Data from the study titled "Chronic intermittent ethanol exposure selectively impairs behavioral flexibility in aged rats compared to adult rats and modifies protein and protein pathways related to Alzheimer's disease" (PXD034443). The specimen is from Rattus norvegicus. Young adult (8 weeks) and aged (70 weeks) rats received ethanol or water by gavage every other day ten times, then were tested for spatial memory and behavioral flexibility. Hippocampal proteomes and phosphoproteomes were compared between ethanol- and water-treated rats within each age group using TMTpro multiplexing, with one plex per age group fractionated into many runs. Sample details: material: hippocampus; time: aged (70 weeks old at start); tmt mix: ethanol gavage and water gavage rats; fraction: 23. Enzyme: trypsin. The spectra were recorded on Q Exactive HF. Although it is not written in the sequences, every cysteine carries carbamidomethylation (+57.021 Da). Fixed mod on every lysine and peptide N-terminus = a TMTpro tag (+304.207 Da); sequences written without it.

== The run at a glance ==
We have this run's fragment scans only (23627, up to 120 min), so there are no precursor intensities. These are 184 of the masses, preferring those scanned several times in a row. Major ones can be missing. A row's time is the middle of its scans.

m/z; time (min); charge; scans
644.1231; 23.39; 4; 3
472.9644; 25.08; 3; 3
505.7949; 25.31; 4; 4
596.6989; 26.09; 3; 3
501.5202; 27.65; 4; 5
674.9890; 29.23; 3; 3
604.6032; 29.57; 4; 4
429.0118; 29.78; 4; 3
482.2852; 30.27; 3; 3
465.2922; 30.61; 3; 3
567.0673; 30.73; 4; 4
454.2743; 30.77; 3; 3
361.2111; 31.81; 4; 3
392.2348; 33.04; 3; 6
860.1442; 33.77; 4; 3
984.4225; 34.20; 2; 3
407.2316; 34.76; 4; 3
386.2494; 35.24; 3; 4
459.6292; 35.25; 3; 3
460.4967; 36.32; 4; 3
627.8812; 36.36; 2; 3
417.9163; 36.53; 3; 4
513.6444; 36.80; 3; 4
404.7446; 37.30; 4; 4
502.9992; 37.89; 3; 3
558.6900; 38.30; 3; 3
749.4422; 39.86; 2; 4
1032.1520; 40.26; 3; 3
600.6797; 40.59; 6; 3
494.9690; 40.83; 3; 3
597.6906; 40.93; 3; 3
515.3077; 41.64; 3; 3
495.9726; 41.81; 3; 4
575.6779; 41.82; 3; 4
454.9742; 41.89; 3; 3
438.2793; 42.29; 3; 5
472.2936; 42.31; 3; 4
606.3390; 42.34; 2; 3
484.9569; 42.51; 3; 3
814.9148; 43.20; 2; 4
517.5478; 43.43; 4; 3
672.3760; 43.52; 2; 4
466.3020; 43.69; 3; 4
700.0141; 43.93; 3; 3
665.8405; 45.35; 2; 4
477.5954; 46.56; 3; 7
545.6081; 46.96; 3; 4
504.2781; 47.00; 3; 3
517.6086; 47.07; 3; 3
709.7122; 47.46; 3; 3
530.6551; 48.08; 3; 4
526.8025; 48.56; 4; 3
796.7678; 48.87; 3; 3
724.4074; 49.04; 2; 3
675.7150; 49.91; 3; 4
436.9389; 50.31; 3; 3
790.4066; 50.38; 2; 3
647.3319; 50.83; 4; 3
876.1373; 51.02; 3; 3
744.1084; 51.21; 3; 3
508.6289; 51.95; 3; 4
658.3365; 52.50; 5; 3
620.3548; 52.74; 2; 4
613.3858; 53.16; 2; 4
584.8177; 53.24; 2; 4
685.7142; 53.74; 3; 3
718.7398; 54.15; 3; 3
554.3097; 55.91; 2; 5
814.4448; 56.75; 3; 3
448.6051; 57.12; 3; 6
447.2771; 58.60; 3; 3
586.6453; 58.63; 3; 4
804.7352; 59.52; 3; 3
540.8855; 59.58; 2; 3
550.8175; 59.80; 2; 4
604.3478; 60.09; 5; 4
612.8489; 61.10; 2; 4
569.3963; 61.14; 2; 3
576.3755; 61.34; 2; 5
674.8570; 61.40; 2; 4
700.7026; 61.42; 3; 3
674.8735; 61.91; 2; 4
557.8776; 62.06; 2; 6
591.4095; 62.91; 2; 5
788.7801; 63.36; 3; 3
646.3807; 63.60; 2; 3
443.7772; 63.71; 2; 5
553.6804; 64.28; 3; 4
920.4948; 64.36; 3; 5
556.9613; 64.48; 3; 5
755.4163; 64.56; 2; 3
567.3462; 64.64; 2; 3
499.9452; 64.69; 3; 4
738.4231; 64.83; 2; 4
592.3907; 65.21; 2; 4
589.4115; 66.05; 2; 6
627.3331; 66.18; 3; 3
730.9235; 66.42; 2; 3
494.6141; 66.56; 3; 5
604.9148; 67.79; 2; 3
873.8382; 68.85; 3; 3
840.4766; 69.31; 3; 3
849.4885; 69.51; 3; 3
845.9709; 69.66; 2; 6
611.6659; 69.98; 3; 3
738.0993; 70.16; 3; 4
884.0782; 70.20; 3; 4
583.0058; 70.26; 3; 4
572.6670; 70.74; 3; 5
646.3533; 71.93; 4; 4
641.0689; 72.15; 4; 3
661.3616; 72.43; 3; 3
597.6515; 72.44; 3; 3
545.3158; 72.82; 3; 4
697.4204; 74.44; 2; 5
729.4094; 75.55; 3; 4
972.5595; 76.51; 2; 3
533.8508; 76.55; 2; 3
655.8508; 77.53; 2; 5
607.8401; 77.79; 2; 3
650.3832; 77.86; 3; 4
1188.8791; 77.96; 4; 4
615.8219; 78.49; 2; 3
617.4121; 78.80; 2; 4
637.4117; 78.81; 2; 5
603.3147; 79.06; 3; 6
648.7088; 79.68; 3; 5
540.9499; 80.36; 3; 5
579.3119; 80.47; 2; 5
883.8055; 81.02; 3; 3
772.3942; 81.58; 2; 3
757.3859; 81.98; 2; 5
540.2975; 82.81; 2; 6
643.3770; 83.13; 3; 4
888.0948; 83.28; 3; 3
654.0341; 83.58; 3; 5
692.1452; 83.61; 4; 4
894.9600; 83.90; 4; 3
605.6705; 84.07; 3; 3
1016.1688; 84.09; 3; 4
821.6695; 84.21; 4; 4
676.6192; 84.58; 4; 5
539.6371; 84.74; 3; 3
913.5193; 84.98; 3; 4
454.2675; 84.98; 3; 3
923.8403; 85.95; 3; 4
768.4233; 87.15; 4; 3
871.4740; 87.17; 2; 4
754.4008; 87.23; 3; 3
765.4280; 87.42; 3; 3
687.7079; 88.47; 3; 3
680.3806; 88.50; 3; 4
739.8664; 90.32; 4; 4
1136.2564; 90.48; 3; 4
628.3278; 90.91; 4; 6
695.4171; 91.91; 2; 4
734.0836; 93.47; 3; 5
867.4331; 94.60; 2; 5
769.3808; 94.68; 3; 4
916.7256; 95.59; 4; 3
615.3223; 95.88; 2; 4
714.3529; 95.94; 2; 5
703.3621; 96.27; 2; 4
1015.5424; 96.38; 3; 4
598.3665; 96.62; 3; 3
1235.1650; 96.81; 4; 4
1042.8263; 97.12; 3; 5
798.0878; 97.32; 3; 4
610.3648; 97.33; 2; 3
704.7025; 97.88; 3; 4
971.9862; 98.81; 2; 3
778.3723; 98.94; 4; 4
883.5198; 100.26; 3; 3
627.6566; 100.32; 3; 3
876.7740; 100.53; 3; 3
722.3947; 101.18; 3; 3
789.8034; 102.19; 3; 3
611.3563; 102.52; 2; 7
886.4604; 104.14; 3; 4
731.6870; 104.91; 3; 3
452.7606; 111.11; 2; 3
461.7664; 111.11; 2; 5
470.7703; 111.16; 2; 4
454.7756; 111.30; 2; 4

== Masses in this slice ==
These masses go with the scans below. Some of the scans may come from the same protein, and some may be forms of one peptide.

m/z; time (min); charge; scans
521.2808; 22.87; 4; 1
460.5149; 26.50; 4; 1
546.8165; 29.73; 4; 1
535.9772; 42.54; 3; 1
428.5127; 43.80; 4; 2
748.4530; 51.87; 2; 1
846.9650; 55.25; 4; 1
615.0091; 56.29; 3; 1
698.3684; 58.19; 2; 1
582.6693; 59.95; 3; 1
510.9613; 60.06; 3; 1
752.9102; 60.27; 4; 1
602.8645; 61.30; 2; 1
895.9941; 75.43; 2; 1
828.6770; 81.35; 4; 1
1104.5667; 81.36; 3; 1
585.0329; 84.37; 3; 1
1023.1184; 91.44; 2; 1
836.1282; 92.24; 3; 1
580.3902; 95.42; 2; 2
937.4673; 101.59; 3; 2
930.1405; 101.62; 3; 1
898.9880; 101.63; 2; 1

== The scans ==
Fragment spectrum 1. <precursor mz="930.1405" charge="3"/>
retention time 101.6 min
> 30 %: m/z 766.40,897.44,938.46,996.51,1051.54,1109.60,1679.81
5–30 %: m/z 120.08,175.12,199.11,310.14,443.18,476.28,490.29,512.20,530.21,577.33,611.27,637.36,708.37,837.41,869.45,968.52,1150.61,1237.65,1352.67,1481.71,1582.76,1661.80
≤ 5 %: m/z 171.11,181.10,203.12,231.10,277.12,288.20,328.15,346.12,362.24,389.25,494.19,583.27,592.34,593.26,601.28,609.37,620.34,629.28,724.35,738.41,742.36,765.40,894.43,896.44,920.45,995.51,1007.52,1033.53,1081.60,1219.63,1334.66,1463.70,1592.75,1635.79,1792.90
Assigned peaks: 766.40 b4 | 897.44 b5 | 996.51 b6 | 1679.81 y15 | 1109.60 b7 | 1051.54 y9 | 938.46 y8 | 1237.65 y11 | 637.36 b3 | 490.29 b2 | 1352.67 y12 | 443.18 int PTED | 708.37 y6 | 837.41 y7 | 1150.61 y10 | 1661.80 y15-H2O | 968.52 a6 | 1481.71 y13 | 1582.76 y14 | 120.08 F immonium | 869.45 a5 | 530.21 int PTEDS | 175.12 y1 | 577.33 y5 | 476.28 y4 | 199.11 int PT | 310.14 int PTE-H2O | 171.11 int PT-CO | 738.41 a4 | 328.15 int PTE | 181.10 int PT-H2O | 629.28 int PTEDSV | 277.12 int FE | 1081.60 a7 | 1792.90 y16 | 389.25 y3 | 609.37 a3 | 1033.53 y9-H2O | 362.24 b1 | 920.45 y8-H2O | 1463.70 y13-H2O | 288.20 y2 | 231.10 int TE | 1219.63 y11-H2O | 1334.66 y12-H2O | 346.12 int TED | 620.34 b3-NH3
Peptide call: GQFEMVIPTEDSVITEMTSTLR
ID confidence: 99%

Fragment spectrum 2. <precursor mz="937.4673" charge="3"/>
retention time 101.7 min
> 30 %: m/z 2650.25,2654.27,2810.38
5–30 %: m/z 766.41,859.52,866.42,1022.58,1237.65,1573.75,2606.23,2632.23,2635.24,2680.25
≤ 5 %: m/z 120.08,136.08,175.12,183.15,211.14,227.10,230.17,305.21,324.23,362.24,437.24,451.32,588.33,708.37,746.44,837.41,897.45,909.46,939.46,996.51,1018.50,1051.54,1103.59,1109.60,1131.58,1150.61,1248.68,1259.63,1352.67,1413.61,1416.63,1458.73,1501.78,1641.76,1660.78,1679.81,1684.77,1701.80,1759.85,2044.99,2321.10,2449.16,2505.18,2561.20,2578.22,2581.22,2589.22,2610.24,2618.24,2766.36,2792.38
Against scan 1, the neutral mass is about 21.98 Da heavier. Shared peaks include scan 1's b7, y1, y6, y7, y9, y10, y11 and y12. Moved by the same mass: that scan's y15 to 1701.80.
Assigned peaks: 2810.38 parent | 1237.65 y11 | 1573.75 b11 | 766.41 b4 | 175.12 y1 | 996.51 b6 | 897.45 b5 | 1051.54 y9 | 2044.99 y18 | 1660.78 b12 | 1684.77 y15-NH3 | 708.37 y6 | 1701.80 y15 | 2505.18 b20-H2O | 1759.85 b13 | 1352.67 y12 | 1109.60 b7 | 362.24 b1 | 2321.10 y20 | 120.08 F immonium | 837.41 y7 | 1150.61 y10 | 305.21 whole tag | 1458.73 b10 | 2449.16 y21
Peptide call: GQFEMVIPTEDSVITEMTSTLR, carrying a sodium ion in place of a proton (+21.982 Da) at an undetermined site
ID confidence: 90%

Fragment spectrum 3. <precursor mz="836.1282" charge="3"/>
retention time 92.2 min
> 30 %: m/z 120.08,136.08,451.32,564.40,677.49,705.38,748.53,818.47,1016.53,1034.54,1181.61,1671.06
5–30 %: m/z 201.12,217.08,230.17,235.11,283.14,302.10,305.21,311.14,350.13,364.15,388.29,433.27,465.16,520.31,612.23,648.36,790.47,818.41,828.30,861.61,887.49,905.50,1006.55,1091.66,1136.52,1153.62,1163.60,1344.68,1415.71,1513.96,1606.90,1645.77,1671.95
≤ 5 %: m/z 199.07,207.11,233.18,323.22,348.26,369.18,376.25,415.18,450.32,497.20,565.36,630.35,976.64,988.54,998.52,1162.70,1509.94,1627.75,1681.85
Assigned peaks: 818.47 b5 | 451.32 y1 | 1034.54 b7 | 1181.61 b8 | 564.40 y2 | 748.53 y4 | 705.38 b4 | 677.49 y3 | 120.08 F immonium | 1016.53 b7-H2O | 136.08 Y immonium | 905.50 b6 | 648.36 b3 | 1344.68 b9 | 887.49 b6-H2O | 465.16 int YADD | 790.47 a5 | 433.27 b1 | 1645.77 b12 | 305.21 whole tag | 364.15 int SEF | 1163.60 b8-H2O | 283.14 int FY-CO | 1153.62 a8 | 217.08 int SE | 1415.71 b10 | 235.11 int YA | 861.61 y5 | 1006.55 a7 | 520.31 b2 | 302.10 int ADD | 311.14 int FY | 350.13 int YAD | 1091.66 y7 | 201.12 int IS | 199.07 int SE-H2O | 1162.70 y8 | 207.11 int YA-CO | 415.18 int ADDI | 976.64 y6 | 630.35 b3-H2O | 1627.75 b12-H2O | 497.20 int FYAD
Peptide call: QSQGISEFYADDIALLK
ID confidence: 99%

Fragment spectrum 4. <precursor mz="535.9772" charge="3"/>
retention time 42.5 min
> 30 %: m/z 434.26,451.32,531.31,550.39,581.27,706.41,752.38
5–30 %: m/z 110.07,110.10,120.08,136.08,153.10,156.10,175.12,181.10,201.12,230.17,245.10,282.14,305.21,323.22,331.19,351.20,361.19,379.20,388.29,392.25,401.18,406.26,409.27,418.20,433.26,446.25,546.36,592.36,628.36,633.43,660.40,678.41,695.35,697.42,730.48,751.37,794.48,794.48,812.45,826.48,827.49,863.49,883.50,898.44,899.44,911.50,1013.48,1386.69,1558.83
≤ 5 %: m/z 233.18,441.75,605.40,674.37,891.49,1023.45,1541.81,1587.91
Assigned peaks: 434.26 b1 | 531.31 b2 | 451.32 y1 | 550.39 y2 | 730.48 y4-CH4SO | 794.48 y4 | 305.21 whole tag | 633.43 y3-CH4SO | 697.42 y3 | 379.20 int PPPS | 863.49 y5-H2O | 406.26 a1 | 812.45 b5 | 282.14 int PPS | 628.36 b3 | 891.49 b6-H2O
Peptide call: EPPPSPM(+15.99)VK
ID confidence: 99%

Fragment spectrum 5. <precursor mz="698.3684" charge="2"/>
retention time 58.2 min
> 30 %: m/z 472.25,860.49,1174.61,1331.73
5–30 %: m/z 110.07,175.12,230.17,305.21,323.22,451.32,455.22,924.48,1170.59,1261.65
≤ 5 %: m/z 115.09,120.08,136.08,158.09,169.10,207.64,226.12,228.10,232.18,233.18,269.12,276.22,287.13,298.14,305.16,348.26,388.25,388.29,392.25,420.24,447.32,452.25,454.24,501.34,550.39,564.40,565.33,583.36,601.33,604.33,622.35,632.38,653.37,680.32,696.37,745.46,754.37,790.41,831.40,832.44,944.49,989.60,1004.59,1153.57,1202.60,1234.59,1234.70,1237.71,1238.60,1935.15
Assigned peaks: 472.25 y4 | 860.49 b5-CH4SO | 175.12 y1 | 924.48 b5 | 305.21 whole tag | 455.22 y4-NH3 | 632.38 b3-CH4SO | 745.46 b4-CH4SO | 501.34 b2-CH4SO | 944.49 y8 | 696.37 b3 | 158.09 y1-NH3 | 565.33 b2 | 452.25 b1 | 298.14 int PAE | 454.24 y4-H2O | 831.40 y7 | 287.13 y2-NH3
Peptide call: M(+15.99)LMLDPAER
ID confidence: 99%

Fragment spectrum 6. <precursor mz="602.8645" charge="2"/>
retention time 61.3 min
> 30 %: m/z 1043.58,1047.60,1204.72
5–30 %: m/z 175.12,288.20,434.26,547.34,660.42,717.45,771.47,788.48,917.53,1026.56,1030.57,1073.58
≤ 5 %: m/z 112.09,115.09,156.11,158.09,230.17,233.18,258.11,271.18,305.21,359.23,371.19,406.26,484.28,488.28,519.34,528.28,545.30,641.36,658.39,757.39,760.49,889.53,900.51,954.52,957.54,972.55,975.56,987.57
Assigned peaks: 1204.72 parent | 288.20 y2 | 175.12 y1 | 917.53 b6 | 771.47 y7 | 717.45 b4 | 788.48 b5 | 434.26 b1 | 547.34 b2 | 660.42 b3 | 158.09 y1-NH3 | 271.18 y2-NH3 | 545.30 y5 | 658.39 y6 | 371.19 int LGAE | 889.53 a6 | 760.49 a5 | 305.21 whole tag | 406.26 a1 | 258.11 int GAE | 112.09 R-NH3 immonium | 519.34 a2 | 528.28 y5-NH3 | 641.36 y6-NH3 | 488.28 y4
Peptide call: ELLGAELR
ID confidence: 99%

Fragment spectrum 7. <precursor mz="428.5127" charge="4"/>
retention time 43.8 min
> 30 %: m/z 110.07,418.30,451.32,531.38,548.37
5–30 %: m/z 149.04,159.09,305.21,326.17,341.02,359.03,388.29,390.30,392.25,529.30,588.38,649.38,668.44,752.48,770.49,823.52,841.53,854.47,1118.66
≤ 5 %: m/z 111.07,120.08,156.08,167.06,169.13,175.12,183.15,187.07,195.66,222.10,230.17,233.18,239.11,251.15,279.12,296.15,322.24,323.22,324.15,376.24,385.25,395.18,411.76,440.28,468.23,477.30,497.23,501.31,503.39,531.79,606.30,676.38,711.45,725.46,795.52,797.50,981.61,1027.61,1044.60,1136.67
Assigned peaks: 110.07 H immonium | 548.37 y2 | 451.32 y1 | 418.30 b1 | 531.38 b2 | 305.21 whole tag | 668.44 b3 | 390.30 a1 | 159.09 W immonium | 296.15 int WH-CO | 385.25 b4++ | 376.24 b4-H2O++ | 411.76 b5-H2O++ | 395.18 int AWH | 239.11 int HT | 503.39 a2 | 324.15 int WH | 251.15 int LH
Peptide call: ILHTAWHPK
ID confidence: 99%

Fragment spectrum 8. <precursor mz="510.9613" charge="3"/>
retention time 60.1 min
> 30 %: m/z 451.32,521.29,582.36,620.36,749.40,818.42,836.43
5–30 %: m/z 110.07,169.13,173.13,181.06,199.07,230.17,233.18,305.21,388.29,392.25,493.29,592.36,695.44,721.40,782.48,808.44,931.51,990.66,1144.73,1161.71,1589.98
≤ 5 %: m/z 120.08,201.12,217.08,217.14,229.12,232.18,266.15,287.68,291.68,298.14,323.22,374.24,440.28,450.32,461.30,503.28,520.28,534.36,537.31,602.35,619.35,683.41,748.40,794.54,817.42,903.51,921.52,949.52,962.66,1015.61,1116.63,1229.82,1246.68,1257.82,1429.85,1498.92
Assigned peaks: 582.36 y2 | 451.32 y1 | 521.29 b2 | 818.42 b5-H2O | 620.36 b3 | 749.40 b4 | 836.43 b5 | 173.13 int SL-CO | 305.21 whole tag | 592.36 a3 | 782.48 y4 | 199.07 int ES-H2O | 695.44 y3 | 392.25 b1 | 808.44 a5 | 493.29 a2 | 721.40 a4 | 931.51 b6-H2O | 201.12 int SL | 503.28 b2-H2O | 949.52 b6 | 602.35 b3-H2O | 291.68 y2++ | 921.52 a6 | 229.12 int EV | 217.08 int ES
Peptide call: SEVESLMK
ID confidence: 99%

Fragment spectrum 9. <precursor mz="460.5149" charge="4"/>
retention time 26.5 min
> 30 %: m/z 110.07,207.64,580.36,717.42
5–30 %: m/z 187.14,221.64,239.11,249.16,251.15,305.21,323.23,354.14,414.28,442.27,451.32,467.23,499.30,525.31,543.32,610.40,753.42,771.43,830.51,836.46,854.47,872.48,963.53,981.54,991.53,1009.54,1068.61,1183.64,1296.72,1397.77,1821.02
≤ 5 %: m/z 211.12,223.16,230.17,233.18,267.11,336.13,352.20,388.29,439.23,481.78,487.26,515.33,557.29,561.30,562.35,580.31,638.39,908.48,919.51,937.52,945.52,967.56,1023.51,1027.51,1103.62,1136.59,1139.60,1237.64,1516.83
Assigned peaks: 110.07 H immonium | 717.42 y3 | 580.36 y2 | 451.32 y1 | 442.27 b1 | 221.64 b1++ | 854.47 b5-H2O | 771.43 b4 | 543.32 b2 | 305.21 whole tag | 872.48 b5 | 830.51 y4 | 525.31 b2-H2O | 1183.64 y7 | 981.54 a6 | 414.28 a1 | 753.42 b4-H2O | 1068.61 y6 | 1009.54 b6 | 1296.72 y8 | 991.53 b6-H2O | 467.23 int LDTH | 239.11 int TH | 354.14 int DTH | 251.15 int HL | 1397.77 y9 | 515.33 a2 | 967.56 y5 | 562.35 y2-H2O | 267.11 int HE | 223.16 int HL-CO | 211.12 int TH-CO | 352.20 int THL | 638.39 b3-H2O | 336.13 int DTH-H2O
Peptide call: HTLDTHLHEK
ID confidence: 99%

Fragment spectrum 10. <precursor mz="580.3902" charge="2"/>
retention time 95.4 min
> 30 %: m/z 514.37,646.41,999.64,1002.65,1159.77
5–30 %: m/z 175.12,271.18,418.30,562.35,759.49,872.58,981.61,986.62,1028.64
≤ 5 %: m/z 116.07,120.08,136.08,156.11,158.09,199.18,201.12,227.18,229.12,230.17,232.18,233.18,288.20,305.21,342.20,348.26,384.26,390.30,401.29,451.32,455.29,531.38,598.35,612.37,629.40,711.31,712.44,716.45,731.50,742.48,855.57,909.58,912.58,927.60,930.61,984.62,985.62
Assigned peaks: 1159.77 parent | 514.37 y4 | 646.41 b3 | 175.12 y1 | 759.49 b4 | 872.58 b5 | 418.30 b1 | 271.18 y2-NH3 | 742.48 y6 | 305.21 whole tag | 629.40 y5 | 531.38 b2 | 158.09 y1-NH3 | 342.20 int LDI | 401.29 y3 | 390.30 a1 | 288.20 y2 | 384.26 y3-NH3 | 612.37 y5-NH3 | 455.29 int LDIL | 731.50 a4
Peptide call: LLDILLR
ID confidence: 55%
Also possible: LIDILLR (40%)
The sequence fits with Ile and with Leu.

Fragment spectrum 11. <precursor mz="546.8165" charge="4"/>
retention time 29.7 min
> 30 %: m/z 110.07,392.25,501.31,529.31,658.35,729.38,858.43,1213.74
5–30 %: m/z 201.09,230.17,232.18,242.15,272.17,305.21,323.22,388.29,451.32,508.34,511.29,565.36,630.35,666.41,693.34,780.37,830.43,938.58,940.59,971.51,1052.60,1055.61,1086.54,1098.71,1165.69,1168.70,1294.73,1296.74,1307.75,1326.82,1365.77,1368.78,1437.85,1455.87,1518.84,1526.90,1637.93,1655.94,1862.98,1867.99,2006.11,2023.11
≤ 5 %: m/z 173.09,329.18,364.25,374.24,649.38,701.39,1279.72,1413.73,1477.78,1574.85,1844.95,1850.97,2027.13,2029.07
Assigned peaks: 529.31 b2 | 658.35 b3 | 501.31 a2 | 729.38 b4 | 858.43 b5 | 110.07 H immonium | 392.25 b1 | 1213.74 y5 | 1326.82 y6 | 305.21 whole tag | 666.41 y3 | 630.35 a3 | 1526.90 y8 | 451.32 y1 | 1098.71 y4 | 565.36 y2 | 1455.87 y7 | 1086.54 b7 | 830.43 a5 | 511.29 b2-H2O | 971.51 b6 | 1637.93 y9-H2O | 1518.84 b8 | 1655.94 y9 | 1437.85 y7-H2O | 201.09 int EA | 701.39 a4 | 173.09 int EA-CO | 649.38 y3-NH3 | 364.25 a1
Peptide call: SHEAELDKTNK
ID confidence: 99%

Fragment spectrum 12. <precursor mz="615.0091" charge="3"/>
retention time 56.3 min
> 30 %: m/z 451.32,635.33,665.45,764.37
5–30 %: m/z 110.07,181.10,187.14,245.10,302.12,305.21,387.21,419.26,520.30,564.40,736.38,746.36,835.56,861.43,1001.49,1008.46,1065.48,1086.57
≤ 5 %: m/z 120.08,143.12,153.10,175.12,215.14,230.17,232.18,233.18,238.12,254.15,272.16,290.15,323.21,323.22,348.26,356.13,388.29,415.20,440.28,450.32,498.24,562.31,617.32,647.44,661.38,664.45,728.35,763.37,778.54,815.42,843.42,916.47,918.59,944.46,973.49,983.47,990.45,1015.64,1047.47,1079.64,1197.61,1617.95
Assigned peaks: 764.37 b4 | 665.45 y3 | 451.32 y1 | 635.33 b3 | 564.40 y2 | 245.10 int PM(+15.99) | 736.38 a4 | 302.12 int PM(+15.99)G | 835.56 y5 | 1065.48 b7 | 1001.49 b7-CH4SO | 746.36 b4-H2O | 419.26 b1 | 1008.46 b6 | 861.43 b5 | 305.21 whole tag | 187.14 int IT-CO | 520.30 b2 | 1079.64 y7 | 778.54 y4 | 944.46 b6-CH4SO | 415.20 int PM(+15.99)GI | 990.45 b6-H2O | 1047.47 b7-H2O | 843.42 b5-H2O | 1015.64 y7-CH4SO | 215.14 int IT | 272.16 int GIT | 647.44 y3-H2O | 918.59 y6-CH4SO | 254.15 int GIT-H2O | 617.32 b3-H2O
Peptide call: NTDEPM(+15.99)GITLK
ID confidence: 99%

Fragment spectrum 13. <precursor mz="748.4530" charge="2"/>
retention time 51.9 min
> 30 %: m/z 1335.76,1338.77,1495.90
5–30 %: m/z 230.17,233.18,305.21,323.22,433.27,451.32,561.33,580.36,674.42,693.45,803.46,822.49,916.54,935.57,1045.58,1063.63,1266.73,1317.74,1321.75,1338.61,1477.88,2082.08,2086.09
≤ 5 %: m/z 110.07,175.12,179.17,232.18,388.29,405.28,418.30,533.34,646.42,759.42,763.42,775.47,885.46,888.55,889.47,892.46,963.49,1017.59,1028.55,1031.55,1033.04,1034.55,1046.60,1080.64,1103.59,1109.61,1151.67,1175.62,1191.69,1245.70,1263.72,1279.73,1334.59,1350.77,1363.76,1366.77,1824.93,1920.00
Assigned peaks: 1495.90 parent | 803.46 b4 | 433.27 b1 | 451.32 y1 | 693.45 y3 | 561.33 b2 | 916.54 b5 | 1045.58 b6 | 674.42 b3 | 822.49 y4 | 580.36 y2 | 935.57 y5 | 305.21 whole tag | 1063.63 y6 | 1046.60 y6-NH3 | 405.28 a1 | 646.42 a3 | 775.47 a4 | 533.34 a2 | 1028.55 b6-NH3 | 888.55 a5 | 1017.59 a6
Peptide call: QQLELEK
ID confidence: 99%

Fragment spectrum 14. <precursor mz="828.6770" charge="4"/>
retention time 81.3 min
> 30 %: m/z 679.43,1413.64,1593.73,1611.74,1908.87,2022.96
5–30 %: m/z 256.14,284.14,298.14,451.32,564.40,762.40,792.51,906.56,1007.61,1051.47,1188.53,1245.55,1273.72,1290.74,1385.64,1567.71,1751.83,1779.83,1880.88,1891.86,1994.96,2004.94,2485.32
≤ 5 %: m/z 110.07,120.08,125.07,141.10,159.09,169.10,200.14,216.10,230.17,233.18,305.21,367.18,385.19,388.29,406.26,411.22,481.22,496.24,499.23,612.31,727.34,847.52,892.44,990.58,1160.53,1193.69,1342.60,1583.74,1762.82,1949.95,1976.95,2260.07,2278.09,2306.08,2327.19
Assigned peaks: 1908.87 b16 | 679.43 y3 | 1593.73 b13-H2O | 1413.64 b11 | 1611.74 b13 | 451.32 y1 | 1779.83 b15 | 564.40 y2 | 1880.88 a16 | 284.14 int PW | 1245.55 b9 | 1188.53 b8 | 906.56 y5 | 792.51 y4 | 256.14 int PW-CO | 1007.61 y6 | 1290.74 y8 | 298.14 int PAE | 1385.64 a11 | 762.40 b5 | 1751.83 a15 | 1273.72 y8-NH3 | 1051.47 b7 | 385.19 int PWT | 110.07 H immonium | 499.23 int PWTN | 367.18 int PWT-H2O | 1583.74 a13 | 169.10 int PA | 216.10 int TN | 612.31 int PWTNI | 1160.53 a8 | 1342.60 b10 | 305.21 whole tag | 727.34 int PWTNID | 159.09 W immonium | 406.26 b1 | 411.22 int PAEL | 141.10 int PA-CO | 1193.69 y7 | 496.24 int PTPAE | 990.58 y6-NH3
Peptide call: TSGPDECHGPAPTPAELPWTNIDLK
ID confidence: 99%

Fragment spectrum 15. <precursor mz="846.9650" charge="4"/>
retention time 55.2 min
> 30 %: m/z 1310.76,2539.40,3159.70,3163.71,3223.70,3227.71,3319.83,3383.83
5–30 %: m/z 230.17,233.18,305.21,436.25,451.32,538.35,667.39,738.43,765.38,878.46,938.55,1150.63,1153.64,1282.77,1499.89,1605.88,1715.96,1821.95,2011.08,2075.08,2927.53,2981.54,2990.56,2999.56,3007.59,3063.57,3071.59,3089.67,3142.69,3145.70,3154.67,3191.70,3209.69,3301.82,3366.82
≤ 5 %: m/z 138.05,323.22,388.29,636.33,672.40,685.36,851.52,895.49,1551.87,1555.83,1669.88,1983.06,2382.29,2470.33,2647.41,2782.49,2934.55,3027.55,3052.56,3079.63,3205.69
Assigned peaks: 1310.76 b6 | 2011.08 y13-CH4SO | 2075.08 y13 | 738.43 y4 | 1499.89 y8 | 1715.96 y10 | 538.35 y2 | 765.38 b4 | 878.46 b5 | 1150.63 b12-H2O++ | 305.21 whole tag | 451.32 y1 | 938.55 y6 | 667.39 y3 | 1605.88 b9-CH4SO | 1282.77 a6 | 1821.95 b11-CH4SO | 436.25 b1 | 1669.88 b9 | 2934.55 b18 | 636.33 b3 | 851.52 y5 | 2647.41 b15 | 2470.33 b14-CH4SO
Peptide call: MAEELKPM(+15.99)DTDKESIAESK
ID confidence: 99%

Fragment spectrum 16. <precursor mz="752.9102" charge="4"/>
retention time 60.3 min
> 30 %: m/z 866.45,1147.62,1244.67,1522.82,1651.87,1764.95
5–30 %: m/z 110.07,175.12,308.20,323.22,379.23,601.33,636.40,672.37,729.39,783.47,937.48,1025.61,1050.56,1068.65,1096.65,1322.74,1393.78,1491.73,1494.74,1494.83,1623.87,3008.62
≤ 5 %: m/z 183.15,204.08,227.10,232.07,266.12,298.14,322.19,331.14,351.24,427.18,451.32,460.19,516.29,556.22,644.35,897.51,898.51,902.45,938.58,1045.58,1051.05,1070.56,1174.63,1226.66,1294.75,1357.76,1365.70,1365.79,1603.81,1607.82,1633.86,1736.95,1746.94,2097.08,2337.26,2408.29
Assigned peaks: no ion series assigned
Peptide call: no confident match

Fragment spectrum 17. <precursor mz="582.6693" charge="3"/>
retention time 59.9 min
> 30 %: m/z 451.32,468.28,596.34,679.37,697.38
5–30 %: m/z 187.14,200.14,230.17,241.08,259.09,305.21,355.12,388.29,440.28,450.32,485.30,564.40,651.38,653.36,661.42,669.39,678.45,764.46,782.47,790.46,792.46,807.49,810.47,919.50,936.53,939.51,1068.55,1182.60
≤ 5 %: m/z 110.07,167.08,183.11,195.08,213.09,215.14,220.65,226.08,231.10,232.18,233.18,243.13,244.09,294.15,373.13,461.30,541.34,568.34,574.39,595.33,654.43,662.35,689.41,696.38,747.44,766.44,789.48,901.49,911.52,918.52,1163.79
Assigned peaks: 451.32 y1 | 697.38 b3 | 679.37 b3-H2O | 596.34 b2 | 468.28 b1 | 810.47 b4 | 564.40 y2 | 939.51 b5 | 678.45 y3 | 792.46 b4-H2O | 305.21 whole tag | 669.39 a3 | 1068.55 b6 | 807.49 y4 | 241.08 int EE-H2O | 936.53 y5 | 919.50 y5-NH3 | 259.09 int EE | 1182.60 b7 | 782.47 a4 | 355.12 int EEN-H2O | 661.42 y3-NH3 | 187.14 int TI-CO | 790.46 y4-NH3 | 440.28 a1 | 226.08 int EN-H2O | 568.34 a2 | 215.14 int TI | 243.13 int IE | 244.09 int EN | 231.10 int EE-CO | 918.52 y5-H2O | 789.48 y4-H2O | 373.13 int EEN | 911.52 a5
Peptide call: YQTIEENIK
ID confidence: 99%

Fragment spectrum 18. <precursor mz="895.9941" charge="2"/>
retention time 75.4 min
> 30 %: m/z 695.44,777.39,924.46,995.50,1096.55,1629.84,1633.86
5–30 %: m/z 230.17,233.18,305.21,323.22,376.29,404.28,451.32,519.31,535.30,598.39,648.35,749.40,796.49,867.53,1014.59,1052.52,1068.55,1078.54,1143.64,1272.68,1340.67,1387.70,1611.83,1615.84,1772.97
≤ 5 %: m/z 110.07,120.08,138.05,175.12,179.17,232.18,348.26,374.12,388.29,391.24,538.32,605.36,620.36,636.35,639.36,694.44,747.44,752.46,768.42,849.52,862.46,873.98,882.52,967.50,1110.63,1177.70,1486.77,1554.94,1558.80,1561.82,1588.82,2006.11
Assigned peaks: 695.44 y3 | 1096.55 b7 | 995.50 b6 | 777.39 b4 | 924.46 b5 | 451.32 y1 | 796.49 y4 | 519.31 b2 | 1078.54 b7-H2O | 404.28 b1 | 305.21 whole tag | 867.53 y5 | 648.35 b3 | 1014.59 y6 | 376.29 a1 | 1387.70 y9 | 749.40 a4 | 1272.68 y8 | 598.39 y2 | 1068.55 a7 | 1340.67 b9 | 1143.64 y7 | 967.50 a6 | 120.08 F immonium | 620.36 a3 | 849.52 y5-H2O | 374.12 int DEE
Peptide call: VDEEFATPFK
ID confidence: 99%

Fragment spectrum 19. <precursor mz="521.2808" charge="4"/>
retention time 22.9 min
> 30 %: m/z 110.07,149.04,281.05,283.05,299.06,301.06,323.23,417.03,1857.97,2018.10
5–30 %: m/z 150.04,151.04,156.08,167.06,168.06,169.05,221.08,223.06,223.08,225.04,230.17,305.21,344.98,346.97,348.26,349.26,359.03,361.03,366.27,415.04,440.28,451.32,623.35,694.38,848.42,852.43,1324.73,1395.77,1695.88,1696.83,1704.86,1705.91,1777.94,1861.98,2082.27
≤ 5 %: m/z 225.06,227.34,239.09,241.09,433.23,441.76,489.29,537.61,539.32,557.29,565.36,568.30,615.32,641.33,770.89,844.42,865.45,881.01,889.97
Assigned peaks: no ion series assigned
Peptide call: unidentified

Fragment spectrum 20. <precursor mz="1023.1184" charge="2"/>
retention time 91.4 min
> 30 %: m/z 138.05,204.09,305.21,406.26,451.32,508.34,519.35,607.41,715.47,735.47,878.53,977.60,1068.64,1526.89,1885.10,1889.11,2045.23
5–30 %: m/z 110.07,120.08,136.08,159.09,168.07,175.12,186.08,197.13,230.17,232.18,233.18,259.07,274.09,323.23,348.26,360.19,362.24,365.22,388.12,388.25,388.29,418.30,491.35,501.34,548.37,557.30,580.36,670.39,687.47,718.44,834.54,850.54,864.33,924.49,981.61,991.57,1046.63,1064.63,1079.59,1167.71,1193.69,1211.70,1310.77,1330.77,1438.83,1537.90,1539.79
Assigned peaks: 2045.23 parent | 519.35 b2 | 406.26 b1 | 508.34 y2 | 451.32 y1 | 715.47 b4 | 878.53 b5 | 1068.64 y7 | 1526.89 y11 | 735.47 y4 | 977.60 b6 | 305.21 whole tag | 607.41 y3 | 834.54 y5 | 136.08 Y immonium | 1438.83 b10 | 1064.63 b7 | 1310.77 b9 | 1330.77 y9 | 491.35 a2 | 120.08 F immonium | 1193.69 b8-H2O | 501.34 b2-H2O | 1167.71 y8 | 981.61 y6 | 1211.70 b8 | 1537.90 b11 | 850.54 a5 | 687.47 a4 | 1046.63 b7-H2O | 718.44 y4-NH3 | 360.19 int PVY | 197.13 int PV
Peptide call: TLPVYVSFVQVGK
ID confidence: 99%

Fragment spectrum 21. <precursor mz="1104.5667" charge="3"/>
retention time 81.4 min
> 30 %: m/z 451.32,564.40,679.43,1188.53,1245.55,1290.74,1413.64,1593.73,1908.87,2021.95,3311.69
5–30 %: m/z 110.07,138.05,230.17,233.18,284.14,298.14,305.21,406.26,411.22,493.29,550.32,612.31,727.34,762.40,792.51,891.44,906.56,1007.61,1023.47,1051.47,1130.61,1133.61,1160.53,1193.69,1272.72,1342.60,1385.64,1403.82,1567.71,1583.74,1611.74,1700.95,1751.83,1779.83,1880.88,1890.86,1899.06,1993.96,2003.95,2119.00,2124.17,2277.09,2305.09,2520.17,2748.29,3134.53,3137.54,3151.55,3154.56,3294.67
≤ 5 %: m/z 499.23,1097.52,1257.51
The same neutral mass as scan 14, in a different charge state and at about the same time. Shared peaks include scan 14's y1, y2, y3, y4, y5, y6, y7 and y8.
Assigned peaks: 1290.74 y8 | 1908.87 b16 | 1413.64 b11 | 2021.95 b17 | 1245.55 b9 | 1593.73 b13-H2O | 1188.53 b8 | 3311.69 parent | 564.40 y2 | 679.43 y3 | 451.32 y1 | 1007.61 y6 | 1385.64 a11 | 1051.47 b7 | 762.40 b5 | 1611.74 b13 | 906.56 y5 | 891.44 b6 | 1700.95 y12 | 1993.96 a17 | 1160.53 a8 | 110.07 H immonium | 1880.88 a16 | 1403.82 y9 | 1779.83 b15 | 792.51 y4 | 1342.60 b10 | 2748.29 b23 | 1272.72 y8-H2O | 1193.69 y7 | 1583.74 a13 | 406.26 b1 | 1899.06 y14 | 298.14 int PAE | 1751.83 a15 | 727.34 int PWTNID | 2520.17 b21 | 305.21 whole tag | 1023.47 a7 | 284.14 int PW | 550.32 b3 | 2119.00 b18 | 411.22 int PAEL | 2305.09 b19 | 2003.95 b17-H2O | 493.29 b2 | 2277.09 a19 | 612.31 int PWTNI | 1890.86 b16-H2O | 2124.17 y17 | 499.23 int PWTN
Peptide call: TSGPDECHGPAPTPAELPWTNIDLK
ID confidence: 99%

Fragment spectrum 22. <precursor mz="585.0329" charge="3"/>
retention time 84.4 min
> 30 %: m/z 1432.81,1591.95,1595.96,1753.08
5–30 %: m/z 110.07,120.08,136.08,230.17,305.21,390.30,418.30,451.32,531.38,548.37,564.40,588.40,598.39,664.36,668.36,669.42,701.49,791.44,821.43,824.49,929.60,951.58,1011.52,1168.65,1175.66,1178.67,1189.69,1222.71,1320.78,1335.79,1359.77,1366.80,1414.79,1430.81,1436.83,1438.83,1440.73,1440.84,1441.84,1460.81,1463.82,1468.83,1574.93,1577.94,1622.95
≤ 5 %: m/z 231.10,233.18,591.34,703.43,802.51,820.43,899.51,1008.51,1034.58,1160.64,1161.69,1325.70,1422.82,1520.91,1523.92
Assigned peaks: 1753.08 parent | 451.32 y1 | 110.07 H immonium | 418.30 b1 | 951.58 b6 | 1335.79 y9 | 305.21 whole tag | 1222.71 y8 | 701.49 b4 | 1189.69 b8 | 588.40 b3 | 531.38 b2 | 564.40 y2 | 390.30 a1 | 1161.69 a8 | 802.51 y4
Peptide call: ILGLLDTHLK with a sodium ion in place of a proton (+21.982 Da); the site is not settled
ID confidence: 40%

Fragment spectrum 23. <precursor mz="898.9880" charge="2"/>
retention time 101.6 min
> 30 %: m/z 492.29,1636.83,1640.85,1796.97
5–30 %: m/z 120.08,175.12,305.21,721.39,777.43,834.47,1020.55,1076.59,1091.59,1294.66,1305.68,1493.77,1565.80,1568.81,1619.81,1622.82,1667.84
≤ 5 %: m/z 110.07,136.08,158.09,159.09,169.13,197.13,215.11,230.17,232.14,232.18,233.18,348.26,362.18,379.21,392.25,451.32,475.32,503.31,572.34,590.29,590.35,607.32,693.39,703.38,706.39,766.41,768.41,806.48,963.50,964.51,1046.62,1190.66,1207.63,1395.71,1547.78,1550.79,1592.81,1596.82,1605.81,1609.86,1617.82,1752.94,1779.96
Assigned peaks: 1796.97 parent | 492.29 y4 | 834.47 b5 | 721.39 b4 | 1091.59 b7 | 305.21 whole tag | 1305.68 b9 | 1020.55 b6 | 1294.66 y11 | 1076.59 y9 | 777.43 y7 | 175.12 y1 | 120.08 F immonium | 1207.63 y10 | 159.09 W immonium | 590.35 b3 | 1395.71 y12 | 963.50 y8 | 607.32 y5 | 503.31 b2 | 1190.66 b8 | 706.39 y6 | 693.39 a4 | 362.18 y3-NH3 | 379.21 y3 | 232.14 y2 | 158.09 y1-NH3 | 590.29 y5-NH3 | 703.38 b4-H2O | 572.34 b3-H2O | 215.11 y2-NH3 | 806.48 a5 | 475.32 a2
Peptide call: PTSMLWAVDLFGR
ID confidence: 99%

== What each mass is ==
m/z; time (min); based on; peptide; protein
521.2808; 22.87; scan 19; unknown; -
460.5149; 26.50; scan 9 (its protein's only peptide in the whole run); HTLDTHLHEK; Akap11 (rests on one peptide)
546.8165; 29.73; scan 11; SHEAELDKTNK; Arhgap26
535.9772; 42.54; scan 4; EPPPSPM(+15.99)VK; Agap2
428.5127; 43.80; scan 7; ILHTAWHPK; Ppp2r2a
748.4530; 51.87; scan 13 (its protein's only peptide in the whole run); QQLELEK; Orm1 (rests on one peptide)
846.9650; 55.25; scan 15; MAEELKPM(+15.99)DTDKESIAESK; Oga
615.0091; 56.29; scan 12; NTDEPM(+15.99)GITLK; Cask
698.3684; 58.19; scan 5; M(+15.99)LMLDPAER; Cask
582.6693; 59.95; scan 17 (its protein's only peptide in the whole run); YQTIEENIK; Itm2b (rests on one peptide)
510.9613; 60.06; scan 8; SEVESLMK; Arhgap26
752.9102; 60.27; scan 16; unknown; -
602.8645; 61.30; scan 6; ELLGAELR; Agap2
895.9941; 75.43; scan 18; VDEEFATPFK; Ank3
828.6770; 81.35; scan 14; TSGPDECHGPAPTPAELPWTNIDLK; Tecpr1
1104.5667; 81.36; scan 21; TSGPDECHGPAPTPAELPWTNIDLK; Tecpr1
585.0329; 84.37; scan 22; ILGLLDTHLK and a sodium ion in place of a proton (+21.982 Da), position not fixed by the fragments (only a guess); Eef1g, if the peptide is right
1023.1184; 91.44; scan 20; TLPVYVSFVQVGK; Ank3
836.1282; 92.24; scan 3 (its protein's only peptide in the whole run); QSQGISEFYADDIALLK; Complement C2 (Q7TP05) (rests on one peptide)
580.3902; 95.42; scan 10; LLDILLR (I or L uncertain); Dock4
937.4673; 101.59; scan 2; GQFEMVIPTEDSVITEMTSTLR with a sodium ion in place of a proton (+21.982 Da); the site is not settled; Dock4
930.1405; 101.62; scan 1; GQFEMVIPTEDSVITEMTSTLR; Dock4
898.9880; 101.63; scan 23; PTSMLWAVDLFGR; Tecpr1

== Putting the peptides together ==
- Scans 1, 2 and 10: 2 peptides of Dedicator of cytokinesis protein 4 (Dock4, A0A8I5ZNR8). These scans cover residues 73-94 and 882-888 of its 1978 residues.
- Scans 4 and 6: 2 peptides of Arf-GAP with GTPase, ANK repeat and PH domain-containing protein 2 (Agap2, Q8CGU4). These scans cover residues 373-380 and 817-825 of its 1186 residues.
- Scans 5 and 12: 2 peptides of Peripheral plasma membrane protein CASK (Cask, Q62915). These scans cover residues 256-264 and 496-506 of its 909 residues.
- Scans 8 and 11: 2 peptides of Rho GTPase-activating protein 26 (Arhgap26, A0A8I6APL5). These scans cover residues 24-34 and 244-251 of its 814 residues.
- Scans 14, 21 and 23: 2 peptides of Tectonin beta-propeller repeat-containing protein 1 (Tecpr1, Q3ZBA0). These scans cover residues 2-14 and 474-498 of its 1166 residues.
- Scans 18 and 20: 2 peptides of Ankyrin 3 (Ank3, A0ABK0M8U1). These scans cover residues 3036-3048 and 3462-3471 of its 4292 residues.